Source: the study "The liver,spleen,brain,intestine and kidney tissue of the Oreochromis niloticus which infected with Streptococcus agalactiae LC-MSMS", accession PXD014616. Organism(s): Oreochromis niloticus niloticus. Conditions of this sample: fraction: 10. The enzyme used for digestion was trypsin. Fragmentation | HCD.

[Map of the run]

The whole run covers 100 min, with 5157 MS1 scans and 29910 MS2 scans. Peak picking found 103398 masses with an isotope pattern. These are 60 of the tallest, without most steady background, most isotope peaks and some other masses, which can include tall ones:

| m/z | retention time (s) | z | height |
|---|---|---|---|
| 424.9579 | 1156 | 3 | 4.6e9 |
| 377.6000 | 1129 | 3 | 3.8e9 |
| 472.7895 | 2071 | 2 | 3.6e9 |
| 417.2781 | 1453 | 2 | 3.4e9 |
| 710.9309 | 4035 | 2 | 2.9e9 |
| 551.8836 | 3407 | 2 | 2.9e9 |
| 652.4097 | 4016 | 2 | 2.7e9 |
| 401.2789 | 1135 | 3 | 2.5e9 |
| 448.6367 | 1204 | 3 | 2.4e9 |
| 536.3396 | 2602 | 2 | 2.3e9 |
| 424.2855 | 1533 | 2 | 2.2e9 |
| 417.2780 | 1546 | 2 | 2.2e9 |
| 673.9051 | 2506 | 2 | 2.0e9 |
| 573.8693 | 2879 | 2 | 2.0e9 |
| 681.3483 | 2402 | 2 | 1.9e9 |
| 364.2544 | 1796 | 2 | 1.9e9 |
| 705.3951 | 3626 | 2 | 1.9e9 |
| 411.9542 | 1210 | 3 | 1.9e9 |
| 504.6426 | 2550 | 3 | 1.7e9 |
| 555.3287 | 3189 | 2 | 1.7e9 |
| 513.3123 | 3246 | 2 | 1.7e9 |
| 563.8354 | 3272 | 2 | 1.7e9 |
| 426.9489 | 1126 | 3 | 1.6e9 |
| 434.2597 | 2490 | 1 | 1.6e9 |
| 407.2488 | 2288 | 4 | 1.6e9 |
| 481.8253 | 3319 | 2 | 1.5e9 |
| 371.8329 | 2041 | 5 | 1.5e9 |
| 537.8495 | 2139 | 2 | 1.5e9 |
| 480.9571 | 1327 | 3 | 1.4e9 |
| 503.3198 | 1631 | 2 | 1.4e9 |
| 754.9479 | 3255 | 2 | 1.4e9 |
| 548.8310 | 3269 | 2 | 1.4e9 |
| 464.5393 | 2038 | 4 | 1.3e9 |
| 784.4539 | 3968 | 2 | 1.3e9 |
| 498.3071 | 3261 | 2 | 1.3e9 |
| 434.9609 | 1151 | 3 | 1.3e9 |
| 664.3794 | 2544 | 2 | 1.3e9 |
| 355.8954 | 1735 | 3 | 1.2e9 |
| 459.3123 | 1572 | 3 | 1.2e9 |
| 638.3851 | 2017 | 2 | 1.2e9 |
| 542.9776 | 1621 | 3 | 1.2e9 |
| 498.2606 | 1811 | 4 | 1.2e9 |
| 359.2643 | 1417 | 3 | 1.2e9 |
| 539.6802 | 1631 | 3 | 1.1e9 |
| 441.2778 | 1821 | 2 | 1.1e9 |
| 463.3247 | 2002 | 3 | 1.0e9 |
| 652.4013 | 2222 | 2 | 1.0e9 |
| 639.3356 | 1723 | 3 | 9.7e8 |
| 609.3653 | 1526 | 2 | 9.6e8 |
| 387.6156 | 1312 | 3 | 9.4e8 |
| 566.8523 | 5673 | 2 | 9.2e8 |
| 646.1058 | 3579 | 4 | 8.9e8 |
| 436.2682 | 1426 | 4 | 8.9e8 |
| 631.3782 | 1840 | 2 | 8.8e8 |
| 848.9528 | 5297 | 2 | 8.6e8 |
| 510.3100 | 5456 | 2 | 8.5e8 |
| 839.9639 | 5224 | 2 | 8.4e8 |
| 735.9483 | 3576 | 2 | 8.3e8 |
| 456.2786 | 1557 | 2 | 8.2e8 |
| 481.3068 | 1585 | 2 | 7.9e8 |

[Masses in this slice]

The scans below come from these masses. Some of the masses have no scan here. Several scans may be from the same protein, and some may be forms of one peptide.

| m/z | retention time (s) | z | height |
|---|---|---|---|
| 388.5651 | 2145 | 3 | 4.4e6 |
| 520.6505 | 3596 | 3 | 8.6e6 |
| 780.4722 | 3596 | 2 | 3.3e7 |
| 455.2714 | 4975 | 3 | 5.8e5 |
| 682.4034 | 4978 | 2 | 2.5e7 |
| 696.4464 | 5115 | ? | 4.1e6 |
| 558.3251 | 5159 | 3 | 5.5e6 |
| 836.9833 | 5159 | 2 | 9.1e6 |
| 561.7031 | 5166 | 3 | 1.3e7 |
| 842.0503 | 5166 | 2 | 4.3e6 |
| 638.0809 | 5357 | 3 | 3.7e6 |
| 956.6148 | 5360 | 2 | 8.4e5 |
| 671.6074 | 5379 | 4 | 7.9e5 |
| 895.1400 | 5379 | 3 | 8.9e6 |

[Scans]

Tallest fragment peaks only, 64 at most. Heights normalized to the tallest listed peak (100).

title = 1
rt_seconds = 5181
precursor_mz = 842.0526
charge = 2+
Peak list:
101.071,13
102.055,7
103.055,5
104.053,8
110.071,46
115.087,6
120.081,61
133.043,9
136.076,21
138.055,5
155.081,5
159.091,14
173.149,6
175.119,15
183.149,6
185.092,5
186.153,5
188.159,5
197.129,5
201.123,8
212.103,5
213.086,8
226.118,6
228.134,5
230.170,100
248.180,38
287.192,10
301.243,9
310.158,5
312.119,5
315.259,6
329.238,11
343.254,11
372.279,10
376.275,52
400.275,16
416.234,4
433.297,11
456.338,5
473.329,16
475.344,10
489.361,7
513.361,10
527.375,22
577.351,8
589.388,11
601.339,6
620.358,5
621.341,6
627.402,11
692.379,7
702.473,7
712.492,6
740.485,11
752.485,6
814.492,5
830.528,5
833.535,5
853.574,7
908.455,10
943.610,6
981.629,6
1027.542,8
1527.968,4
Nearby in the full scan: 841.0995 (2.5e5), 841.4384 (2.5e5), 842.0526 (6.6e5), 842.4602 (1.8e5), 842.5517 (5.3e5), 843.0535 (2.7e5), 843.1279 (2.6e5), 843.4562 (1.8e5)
Interpretation: (+229.16)-GIINLLQLNVK(+229.16)
How sure: 99%
Lower-ranked matches: none
Peak labels:
- 101.071: immonium Q
- 230.170: intact tag
- 287.192: b1
- 372.279: a2
- 376.275: y1
- 400.275: b2
- 475.344: y2
- 513.361: b3
- 589.388: y3
- 627.402: b4
- 702.473: y4
- 712.492: a5
- 740.485: b5
- 830.528: y5
- 833.535: parent-NH3^2
- 853.574: b6
- 943.610: y6
- 981.629: b7

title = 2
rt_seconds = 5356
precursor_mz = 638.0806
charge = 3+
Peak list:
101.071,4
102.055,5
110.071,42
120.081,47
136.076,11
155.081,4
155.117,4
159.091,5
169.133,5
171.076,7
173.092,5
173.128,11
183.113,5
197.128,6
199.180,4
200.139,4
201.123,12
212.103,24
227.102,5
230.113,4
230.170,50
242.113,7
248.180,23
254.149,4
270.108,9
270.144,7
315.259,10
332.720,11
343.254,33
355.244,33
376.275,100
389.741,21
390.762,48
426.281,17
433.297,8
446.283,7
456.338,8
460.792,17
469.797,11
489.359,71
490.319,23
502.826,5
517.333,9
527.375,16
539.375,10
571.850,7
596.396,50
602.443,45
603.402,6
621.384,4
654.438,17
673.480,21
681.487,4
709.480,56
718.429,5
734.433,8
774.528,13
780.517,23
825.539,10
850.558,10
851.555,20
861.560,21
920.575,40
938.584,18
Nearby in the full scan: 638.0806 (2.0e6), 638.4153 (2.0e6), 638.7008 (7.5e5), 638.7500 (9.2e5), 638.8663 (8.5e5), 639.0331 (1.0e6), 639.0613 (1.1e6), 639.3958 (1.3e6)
Interpretation: (+229.16)-LPVGLAASISTALIK(+229.16)
How sure: 99%
Lower-ranked matches: none
Peak labels:
- 155.081: TA-H2O internal
- 169.133: PV-CO internal
- 173.092: TA internal
- 173.128: SI-CO internal
- 183.113: SI-H2O internal
- 197.128: PV internal
- 201.123: SI internal
- 212.103: AAS-H2O internal
- 230.113: AAS internal
- 230.170: intact tag
- 254.149: PVG internal
- 315.259: a1
- 343.254: b1
- 376.275: y1
- 489.359: y2
- 539.375: b3
- 596.396: b4
- 602.443: y3
- 673.480: y4
- 681.487: a5
- 709.480: b5
- 774.528: y5
- 780.517: b6
- 851.555: b7
- 861.560: y6
- 920.575: b8-H2O
- 938.584: b8
Likely also present: (+229.16)-IPTLPVISFDIGGK(+229.16), 3+, precursor 639.06. Ions: y2 433.297, y3 490.319, y4 603.402, b4 654.438, y5 718.429, b6 850.558

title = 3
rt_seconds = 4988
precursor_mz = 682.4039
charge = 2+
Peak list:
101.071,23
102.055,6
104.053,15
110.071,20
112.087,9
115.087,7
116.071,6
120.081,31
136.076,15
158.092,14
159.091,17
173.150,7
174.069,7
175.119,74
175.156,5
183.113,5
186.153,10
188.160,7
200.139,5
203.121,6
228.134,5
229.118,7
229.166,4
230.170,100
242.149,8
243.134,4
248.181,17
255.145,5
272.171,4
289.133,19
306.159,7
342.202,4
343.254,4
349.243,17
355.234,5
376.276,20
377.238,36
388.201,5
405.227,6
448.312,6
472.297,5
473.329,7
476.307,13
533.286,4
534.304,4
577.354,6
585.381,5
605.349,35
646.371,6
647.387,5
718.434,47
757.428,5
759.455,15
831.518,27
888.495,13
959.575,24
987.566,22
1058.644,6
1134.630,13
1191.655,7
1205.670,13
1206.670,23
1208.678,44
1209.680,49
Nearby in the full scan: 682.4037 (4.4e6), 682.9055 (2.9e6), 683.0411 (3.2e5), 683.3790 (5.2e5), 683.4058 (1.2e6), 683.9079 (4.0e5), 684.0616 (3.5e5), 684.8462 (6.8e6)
Interpretation: (+229.16)-FVELIQVMR
How sure: 99%
Lower-ranked matches: none
Peak labels:
- 101.071: immonium Q
- 102.055: immonium E
- 104.053: immonium M
- 112.087: immonium R-NH3
- 120.081: immonium F
- 158.092: y1-NH3
- 175.119: y1
- 200.139: QV-CO internal
- 228.134: QV internal
- 229.118: VE internal
- 230.170: intact tag
- 242.149: IQ internal
- 243.134: EL internal
- 289.133: y2-NH3
- 306.159: y2
- 342.202: VEL internal
- 349.243: a1
- 355.234: LIQ internal
- 377.238: b1
- 388.201: y3-NH3
- 405.227: y3
- 448.312: a2
- 476.307: b2
- 533.286: y4
- 577.354: a3
- 605.349: b3
- 646.371: y5
- 718.434: b4
- 759.455: y6
- 831.518: b5
- 888.495: y7
- 959.575: b6
- 987.566: y8
- 1058.644: b7

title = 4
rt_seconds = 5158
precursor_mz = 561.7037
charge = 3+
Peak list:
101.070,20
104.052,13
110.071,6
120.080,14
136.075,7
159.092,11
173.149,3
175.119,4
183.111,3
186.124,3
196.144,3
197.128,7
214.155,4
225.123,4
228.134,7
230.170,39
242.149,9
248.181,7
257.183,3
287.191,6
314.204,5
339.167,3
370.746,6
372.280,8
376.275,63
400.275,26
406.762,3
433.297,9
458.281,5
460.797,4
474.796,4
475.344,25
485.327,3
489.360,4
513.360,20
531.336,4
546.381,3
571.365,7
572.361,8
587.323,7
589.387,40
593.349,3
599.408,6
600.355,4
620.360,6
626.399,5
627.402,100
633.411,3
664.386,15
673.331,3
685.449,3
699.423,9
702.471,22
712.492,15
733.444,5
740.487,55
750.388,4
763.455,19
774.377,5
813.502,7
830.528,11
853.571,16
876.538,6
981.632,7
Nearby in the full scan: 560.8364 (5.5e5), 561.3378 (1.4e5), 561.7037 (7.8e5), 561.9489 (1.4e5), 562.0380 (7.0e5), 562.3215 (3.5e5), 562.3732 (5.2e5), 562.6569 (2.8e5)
Same neutral mass as scan 1, in a different charge state and at about the same time. The peaks in common include scan 1's b5, b6, b7, y1, y2, y3, y4 and y5.
Interpretation: (+229.16)-GIINLLQLNVK(+229.16)
How sure: 99%
Lower-ranked matches: none
Peak labels:
- 101.070: immonium Q
- 214.155: LQ-CO internal
- 228.134: IN internal
- 230.170: intact tag
- 242.149: LQ internal
- 287.191: b1
- 372.280: a2
- 376.275: y1
- 400.275: b2
- 475.344: y2
- 513.360: b3
- 572.361: y3-NH3
- 589.387: y3
- 599.408: a4
- 627.402: b4
- 685.449: y4-NH3
- 702.471: y4
- 712.492: a5
- 740.487: b5
- 813.502: y5-NH3
- 830.528: y5
- 853.571: b6
- 981.632: b7

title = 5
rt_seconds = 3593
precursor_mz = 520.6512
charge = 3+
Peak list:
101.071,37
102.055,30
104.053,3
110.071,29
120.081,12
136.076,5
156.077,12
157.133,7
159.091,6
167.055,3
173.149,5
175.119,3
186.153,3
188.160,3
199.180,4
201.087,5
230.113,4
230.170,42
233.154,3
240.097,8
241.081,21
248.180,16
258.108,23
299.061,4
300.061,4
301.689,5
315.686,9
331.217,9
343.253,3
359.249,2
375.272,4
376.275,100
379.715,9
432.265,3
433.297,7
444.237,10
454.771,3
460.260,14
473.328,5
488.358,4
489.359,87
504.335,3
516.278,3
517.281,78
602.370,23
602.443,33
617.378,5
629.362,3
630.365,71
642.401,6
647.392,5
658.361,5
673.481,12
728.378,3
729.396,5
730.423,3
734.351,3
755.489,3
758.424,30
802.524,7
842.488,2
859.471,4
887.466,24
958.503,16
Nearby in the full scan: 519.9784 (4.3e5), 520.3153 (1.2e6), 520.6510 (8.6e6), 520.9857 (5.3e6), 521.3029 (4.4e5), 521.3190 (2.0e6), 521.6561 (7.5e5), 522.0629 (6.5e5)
Interpretation: (+229.16)-TEGIQEALLK(+229.16)
How sure: 99%
Lower-ranked matches: none
Peak labels:
- 101.071: immonium Q
- 102.055: immonium E
- 201.087: EA internal
- 230.113: QE-CO internal
- 230.170: intact tag
- 240.097: QE-H2O internal
- 258.108: QE internal
- 331.217: b1
- 359.249: y1-NH3
- 376.275: y1
- 432.265: a2
- 460.260: b2
- 489.359: y2
- 517.281: b3
- 602.370: a4
- 602.443: y3
- 630.365: b4
- 673.481: y4
- 758.424: b5
- 802.524: y5
- 859.471: a6
- 887.466: b6
- 958.503: b7

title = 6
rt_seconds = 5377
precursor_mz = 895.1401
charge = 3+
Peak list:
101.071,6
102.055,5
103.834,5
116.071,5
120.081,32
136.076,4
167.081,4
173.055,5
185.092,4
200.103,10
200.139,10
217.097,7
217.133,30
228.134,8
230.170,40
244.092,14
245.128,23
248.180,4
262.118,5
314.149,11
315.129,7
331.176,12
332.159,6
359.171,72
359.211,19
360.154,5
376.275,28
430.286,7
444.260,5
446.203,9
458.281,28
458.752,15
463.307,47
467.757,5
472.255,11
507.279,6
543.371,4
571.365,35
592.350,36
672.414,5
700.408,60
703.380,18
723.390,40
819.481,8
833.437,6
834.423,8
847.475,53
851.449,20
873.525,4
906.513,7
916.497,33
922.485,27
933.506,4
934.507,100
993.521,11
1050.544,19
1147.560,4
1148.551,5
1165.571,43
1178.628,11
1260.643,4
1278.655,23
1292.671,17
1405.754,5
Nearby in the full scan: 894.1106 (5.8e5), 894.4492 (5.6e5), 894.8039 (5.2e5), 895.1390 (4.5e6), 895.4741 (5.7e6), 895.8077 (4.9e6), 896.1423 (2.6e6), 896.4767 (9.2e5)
Interpretation: (+229.16)-EVIEFSPFNILN(+0.98)GAAQMESK(+229.16)
How sure: 90%
Lower-ranked matches: none
Peak labels:
- 101.071: immonium Q
- 102.055: immonium E
- 120.081: immonium F
- 167.081: SP-H2O internal
- 173.055: N(+0.98)G internal
- 185.092: SP internal
- 200.103: AQ internal
- 200.139: NI-CO internal
- 217.133: PF-CO internal
- 228.134: NI internal
- 230.170: intact tag
- 244.092: N(+0.98)GA internal
- 245.128: PF internal
- 262.118: FN internal
- 314.149: FSP-H2O internal
- 315.129: N(+0.98)GAA internal
- 332.159: FSP internal
- 359.171: PFN internal
- 359.211: b1
- 376.275: y1
- 430.286: a2
- 446.203: SPFN internal
- 458.281: b2
- 463.307: y2
- 472.255: PFNI internal
- 543.371: a3
- 571.365: b3
- 592.350: y3
- 672.414: a4
- 700.408: b4
- 723.390: y4
- 819.481: a5
- 833.437: y5-H2O
- 834.423: y5-NH3
- 847.475: b5
- 851.449: y5
- 906.513: a6
- 916.497: b6-H2O
- 922.485: y6
- 934.507: b6
- 993.521: y7
- 1050.544: y8
- 1147.560: y9-H2O
- 1148.551: y9-NH3
- 1165.571: y9
- 1178.628: b8
- 1260.643: y10-H2O
- 1278.655: y10
- 1292.671: b9
- 1405.754: b10

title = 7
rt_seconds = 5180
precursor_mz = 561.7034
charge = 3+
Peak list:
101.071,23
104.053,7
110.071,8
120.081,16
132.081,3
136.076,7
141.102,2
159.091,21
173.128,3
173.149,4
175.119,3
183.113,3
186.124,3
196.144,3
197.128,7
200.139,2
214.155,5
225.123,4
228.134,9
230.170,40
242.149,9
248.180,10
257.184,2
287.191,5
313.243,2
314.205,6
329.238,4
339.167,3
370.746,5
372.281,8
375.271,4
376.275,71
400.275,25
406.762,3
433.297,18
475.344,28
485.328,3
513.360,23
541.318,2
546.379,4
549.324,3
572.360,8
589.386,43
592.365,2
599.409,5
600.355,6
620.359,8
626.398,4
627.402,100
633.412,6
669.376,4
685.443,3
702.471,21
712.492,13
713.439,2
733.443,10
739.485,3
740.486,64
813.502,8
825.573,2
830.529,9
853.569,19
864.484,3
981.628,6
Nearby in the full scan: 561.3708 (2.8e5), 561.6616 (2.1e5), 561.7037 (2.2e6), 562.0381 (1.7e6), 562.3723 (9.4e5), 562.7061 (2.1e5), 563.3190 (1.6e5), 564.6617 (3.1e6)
The same precursor as scan 4 and at about the same time. Shared peaks include that scan's b5, b6, b7, y1, y2, y3, y4 and y5.
Interpretation: (+229.16)-GIINLLQLNVK(+229.16)
How sure: 99%
Lower-ranked matches: none
Peak labels:
- 101.071: immonium Q
- 200.139: IN-CO internal
- 214.155: LQ-CO internal
- 228.134: IN internal
- 230.170: intact tag
- 242.149: LQ internal
- 287.191: b1
- 372.281: a2
- 376.275: y1
- 400.275: b2
- 475.344: y2
- 513.360: b3
- 572.360: y3-NH3
- 589.386: y3
- 599.409: a4
- 627.402: b4
- 685.443: y4-NH3
- 702.471: y4
- 712.492: a5
- 740.486: b5
- 813.502: y5-NH3
- 825.573: a6
- 830.529: y5
- 853.569: b6
- 981.628: b7

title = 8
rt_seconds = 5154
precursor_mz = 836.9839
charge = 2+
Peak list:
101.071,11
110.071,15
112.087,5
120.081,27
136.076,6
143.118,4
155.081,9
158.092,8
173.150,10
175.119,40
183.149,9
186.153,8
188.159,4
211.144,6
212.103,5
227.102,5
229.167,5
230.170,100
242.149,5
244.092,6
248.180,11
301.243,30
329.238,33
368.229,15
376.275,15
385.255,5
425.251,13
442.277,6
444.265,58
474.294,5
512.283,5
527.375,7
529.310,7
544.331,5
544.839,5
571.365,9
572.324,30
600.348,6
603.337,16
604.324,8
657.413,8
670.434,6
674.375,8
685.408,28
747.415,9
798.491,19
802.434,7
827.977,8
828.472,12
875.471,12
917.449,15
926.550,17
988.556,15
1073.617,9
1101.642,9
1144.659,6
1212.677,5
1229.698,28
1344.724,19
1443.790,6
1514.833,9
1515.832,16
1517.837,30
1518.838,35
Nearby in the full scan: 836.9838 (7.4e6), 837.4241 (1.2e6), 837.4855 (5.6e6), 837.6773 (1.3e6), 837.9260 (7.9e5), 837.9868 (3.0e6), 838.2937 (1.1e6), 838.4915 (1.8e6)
Interpretation: (+229.16)-VDQLIQFASGPLR
How sure: 99%
Lower-ranked matches: none
Peak labels:
- 101.071: immonium Q
- 112.087: immonium R-NH3
- 120.081: immonium F
- 155.081: GP internal
- 158.092: y1-NH3
- 175.119: y1
- 183.149: PL-CO internal
- 211.144: PL internal
- 230.170: intact tag
- 242.149: QL internal
- 244.092: DQ internal
- 301.243: a1
- 329.238: b1
- 368.229: y3-NH3
- 385.255: y3
- 425.251: y4-NH3
- 442.277: y4
- 444.265: b2
- 512.283: y5-NH3
- 529.310: y5
- 544.331: a3
- 572.324: b3
- 600.348: y6
- 657.413: a4
- 685.408: b4
- 747.415: y7
- 798.491: b5
- 827.977: parent-H2O^2
- 828.472: parent-NH3^2
- 875.471: y8
- 926.550: b6
- 988.556: y9
- 1073.617: b7
- 1101.642: y10
- 1144.659: b8
- 1212.677: y11-NH3
- 1229.698: y11
- 1344.724: y12

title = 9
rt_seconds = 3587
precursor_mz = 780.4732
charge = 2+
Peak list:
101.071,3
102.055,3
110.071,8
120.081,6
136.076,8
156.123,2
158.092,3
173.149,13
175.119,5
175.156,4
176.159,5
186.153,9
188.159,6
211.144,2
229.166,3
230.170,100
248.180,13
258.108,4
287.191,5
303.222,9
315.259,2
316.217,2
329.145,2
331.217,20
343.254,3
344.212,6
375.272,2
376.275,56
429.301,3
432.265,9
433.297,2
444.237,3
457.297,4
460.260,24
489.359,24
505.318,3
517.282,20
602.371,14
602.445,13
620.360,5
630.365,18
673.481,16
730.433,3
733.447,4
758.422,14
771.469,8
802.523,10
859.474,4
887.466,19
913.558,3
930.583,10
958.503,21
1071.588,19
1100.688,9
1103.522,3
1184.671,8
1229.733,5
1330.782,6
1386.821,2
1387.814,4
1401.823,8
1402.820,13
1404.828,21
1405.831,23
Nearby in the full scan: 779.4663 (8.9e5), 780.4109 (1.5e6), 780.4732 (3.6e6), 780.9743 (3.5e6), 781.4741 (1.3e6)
The same neutral mass as scan 5, in a different charge state and at about the same time. Shared peaks include scan 5's b5, b6, b7, y1, y2, y3, y4 and y5.
Interpretation: (+229.16)-TEGIQEALLK(+229.16)
How sure: 99%
Lower-ranked matches: none
Peak labels:
- 101.071: immonium Q
- 102.055: immonium E
- 230.170: intact tag
- 258.108: QE internal
- 303.222: a1
- 329.145: QEA internal
- 331.217: b1
- 376.275: y1
- 432.265: a2
- 460.260: b2
- 489.359: y2
- 517.282: b3
- 602.371: a4
- 602.445: y3
- 630.365: b4
- 673.481: y4
- 730.433: a5
- 758.422: b5
- 771.469: parent-H2O^2
- 802.523: y5
- 859.474: a6
- 887.466: b6
- 913.558: y6-NH3
- 930.583: y6
- 958.503: b7
- 1071.588: b8
- 1100.688: y8
- 1184.671: b9
- 1229.733: y9

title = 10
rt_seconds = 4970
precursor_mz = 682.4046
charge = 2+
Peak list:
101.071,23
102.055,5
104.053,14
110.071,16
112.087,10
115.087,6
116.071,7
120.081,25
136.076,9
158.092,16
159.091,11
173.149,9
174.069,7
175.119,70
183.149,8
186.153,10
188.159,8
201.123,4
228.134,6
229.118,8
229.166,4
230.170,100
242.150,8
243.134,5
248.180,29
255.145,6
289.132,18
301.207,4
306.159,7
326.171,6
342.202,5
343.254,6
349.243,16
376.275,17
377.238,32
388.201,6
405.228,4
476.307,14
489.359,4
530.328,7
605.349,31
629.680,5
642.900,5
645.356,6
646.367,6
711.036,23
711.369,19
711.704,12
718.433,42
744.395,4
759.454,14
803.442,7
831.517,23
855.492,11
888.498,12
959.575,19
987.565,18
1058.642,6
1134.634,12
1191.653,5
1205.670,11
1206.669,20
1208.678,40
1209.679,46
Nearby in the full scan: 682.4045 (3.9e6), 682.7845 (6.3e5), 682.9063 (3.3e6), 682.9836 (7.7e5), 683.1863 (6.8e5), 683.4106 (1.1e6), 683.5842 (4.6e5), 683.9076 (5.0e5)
The same precursor as scan 3 and at about the same time. Recurring here: that scan's b7, y1, y2, y3, y5, y6, y7 and y8.
Interpretation: (+229.16)-FVELIQVMR
How sure: 99%
Lower-ranked matches: none
Peak labels:
- 101.071: immonium Q
- 102.055: immonium E
- 104.053: immonium M
- 112.087: immonium R-NH3
- 120.081: immonium F
- 158.092: y1-NH3
- 175.119: y1
- 201.123: VE-CO internal
- 228.134: QV internal
- 229.118: VE internal
- 230.170: intact tag
- 242.150: IQ internal
- 243.134: EL internal
- 289.132: y2-NH3
- 306.159: y2
- 342.202: VEL internal
- 349.243: a1
- 377.238: b1
- 388.201: y3-NH3
- 405.228: y3
- 476.307: b2
- 605.349: b3
- 646.367: y5
- 718.433: b4
- 759.454: y6
- 831.517: b5
- 888.498: y7
- 959.575: b6
- 987.565: y8
- 1058.642: b7

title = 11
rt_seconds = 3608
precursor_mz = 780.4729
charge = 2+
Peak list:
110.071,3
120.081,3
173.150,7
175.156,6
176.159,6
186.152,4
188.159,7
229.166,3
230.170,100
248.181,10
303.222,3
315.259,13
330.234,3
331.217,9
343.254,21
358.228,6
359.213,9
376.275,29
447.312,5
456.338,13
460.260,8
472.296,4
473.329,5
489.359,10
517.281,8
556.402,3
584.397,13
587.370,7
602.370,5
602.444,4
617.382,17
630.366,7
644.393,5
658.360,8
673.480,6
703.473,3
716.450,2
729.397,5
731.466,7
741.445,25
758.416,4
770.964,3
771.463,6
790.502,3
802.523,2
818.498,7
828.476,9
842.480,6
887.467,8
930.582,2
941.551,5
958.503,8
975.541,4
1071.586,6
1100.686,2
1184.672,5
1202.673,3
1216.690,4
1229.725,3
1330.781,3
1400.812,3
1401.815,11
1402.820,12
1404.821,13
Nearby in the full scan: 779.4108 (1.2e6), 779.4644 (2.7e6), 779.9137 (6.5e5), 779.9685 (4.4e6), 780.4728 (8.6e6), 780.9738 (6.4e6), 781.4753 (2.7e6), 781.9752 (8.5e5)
Same neutral mass as scan 5, at another charge and at about the same time. Recurring here: that scan's b4, b6, b7, y1, y2, y3, y4 and y5.
Interpretation: (+229.16)-TEGIQEALLK(+229.16)
How sure: 99%
Lower-ranked matches: none
Peak labels:
- 230.170: intact tag
- 303.222: a1
- 331.217: b1
- 376.275: y1
- 460.260: b2
- 489.359: y2
- 517.281: b3
- 602.370: a4
- 602.444: y3
- 630.366: b4
- 673.480: y4
- 771.463: parent-H2O^2
- 802.523: y5
- 887.467: b6
- 930.582: y6
- 958.503: b7
- 1071.586: b8
- 1100.686: y8
- 1184.672: b9
- 1229.725: y9
Likely also present: (+229.16)-ELADALVPSGK(+229.16), 2+, precursor 779.47. Ions: b2 472.296, y4 617.382, b4 658.360, y5 716.450, b5 729.397, b6 842.480, b7 941.551

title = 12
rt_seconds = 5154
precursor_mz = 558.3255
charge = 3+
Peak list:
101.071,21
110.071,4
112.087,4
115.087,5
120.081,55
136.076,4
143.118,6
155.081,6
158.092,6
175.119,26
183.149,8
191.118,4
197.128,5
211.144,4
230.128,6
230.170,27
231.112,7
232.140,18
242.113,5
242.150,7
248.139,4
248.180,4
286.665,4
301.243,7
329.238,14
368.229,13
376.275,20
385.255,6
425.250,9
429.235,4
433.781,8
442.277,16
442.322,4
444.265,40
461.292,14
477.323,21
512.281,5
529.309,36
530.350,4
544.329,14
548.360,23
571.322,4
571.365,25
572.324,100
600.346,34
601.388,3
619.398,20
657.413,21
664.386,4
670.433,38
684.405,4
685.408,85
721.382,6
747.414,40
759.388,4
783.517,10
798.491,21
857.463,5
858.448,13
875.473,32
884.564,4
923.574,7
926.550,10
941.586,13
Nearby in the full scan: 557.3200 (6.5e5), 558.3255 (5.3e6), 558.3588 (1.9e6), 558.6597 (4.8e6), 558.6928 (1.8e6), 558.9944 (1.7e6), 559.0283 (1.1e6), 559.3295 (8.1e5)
Same neutral mass as scan 8, at another charge and at about the same time. The peaks in common include scan 8's b6, y1, y3, y4, y5, y6, y7 and y8.
Interpretation: (+229.16)-VDQLIQFASGPLR
How sure: 99%
Lower-ranked matches: none
Peak labels:
- 101.071: immonium Q
- 112.087: immonium R-NH3
- 120.081: immonium F
- 155.081: GP internal
- 158.092: y1-NH3
- 175.119: y1
- 183.149: PL-CO internal
- 211.144: PL internal
- 230.170: intact tag
- 242.113: SGP internal
- 242.150: QL internal
- 301.243: a1
- 329.238: b1
- 368.229: y3-NH3
- 385.255: y3
- 425.250: y4-NH3
- 429.235: y8-H2O^2
- 442.277: y4
- 444.265: b2
- 512.281: y5-NH3
- 529.309: y5
- 544.329: a3
- 572.324: b3
- 600.346: y6
- 657.413: a4
- 685.408: b4
- 747.414: y7
- 798.491: b5
- 857.463: y8-H2O
- 858.448: y8-NH3
- 875.473: y8
- 926.550: b6
Likely also present: (+229.16)-VLEVITGIAATK(+229.16), 3+, precursor 558.36. Ions: y1 376.275, b2 442.322, y2 477.323, y3 548.360, b3 571.365, y4 619.398, b4 670.433, b5 783.517, b6 884.564, b7 941.586

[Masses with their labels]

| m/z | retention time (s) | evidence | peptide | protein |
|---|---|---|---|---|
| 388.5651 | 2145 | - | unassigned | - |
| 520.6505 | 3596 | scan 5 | (+229.16)-TEGIQEALLK(+229.16) | Uncharacterized protein (I3JKA2) |
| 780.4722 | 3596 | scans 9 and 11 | (+229.16)-TEGIQEALLK(+229.16) | Uncharacterized protein (I3JKA2) |
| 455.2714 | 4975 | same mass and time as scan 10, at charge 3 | (+229.16)-FVELIQVMR | Uncharacterized protein (I3JKA2) |
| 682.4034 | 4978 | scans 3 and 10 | (+229.16)-FVELIQVMR | Uncharacterized protein (I3JKA2) |
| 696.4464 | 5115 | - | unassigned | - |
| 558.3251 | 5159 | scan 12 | (+229.16)-VDQLIQFASGPLR | Uncharacterized protein (I3JKA2) |
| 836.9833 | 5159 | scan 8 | (+229.16)-VDQLIQFASGPLR | Uncharacterized protein (I3JKA2) |
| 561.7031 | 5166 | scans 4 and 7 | (+229.16)-GIINLLQLNVK(+229.16) | Uncharacterized protein (I3JKA2) |
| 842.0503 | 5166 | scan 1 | (+229.16)-GIINLLQLNVK(+229.16) | Uncharacterized protein (I3JKA2) |
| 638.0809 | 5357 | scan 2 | (+229.16)-LPVGLAASISTALIK(+229.16) | Uncharacterized protein (I3JKA2) |
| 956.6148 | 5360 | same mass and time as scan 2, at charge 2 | (+229.16)-LPVGLAASISTALIK(+229.16) | Uncharacterized protein (I3JKA2) |
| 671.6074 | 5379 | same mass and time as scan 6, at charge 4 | (+229.16)-EVIEFSPFNILN(+0.98)GAAQMESK(+229.16) | Uncharacterized protein (I3JKA2) |
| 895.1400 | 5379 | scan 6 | (+229.16)-EVIEFSPFNILN(+0.98)GAAQMESK(+229.16) | Uncharacterized protein (I3JKA2) |

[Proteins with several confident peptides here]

- Scans 1, 2, 3, 4, 5, 6, 7, 8, 9, 10, 11 and 12: 6 peptides of Uncharacterized protein (LOC100534459, I3JKA2). These scans cover residues 128-138, 233-252, 326-334, 545-559, 666-675 and 731-743 of its 1781 residues.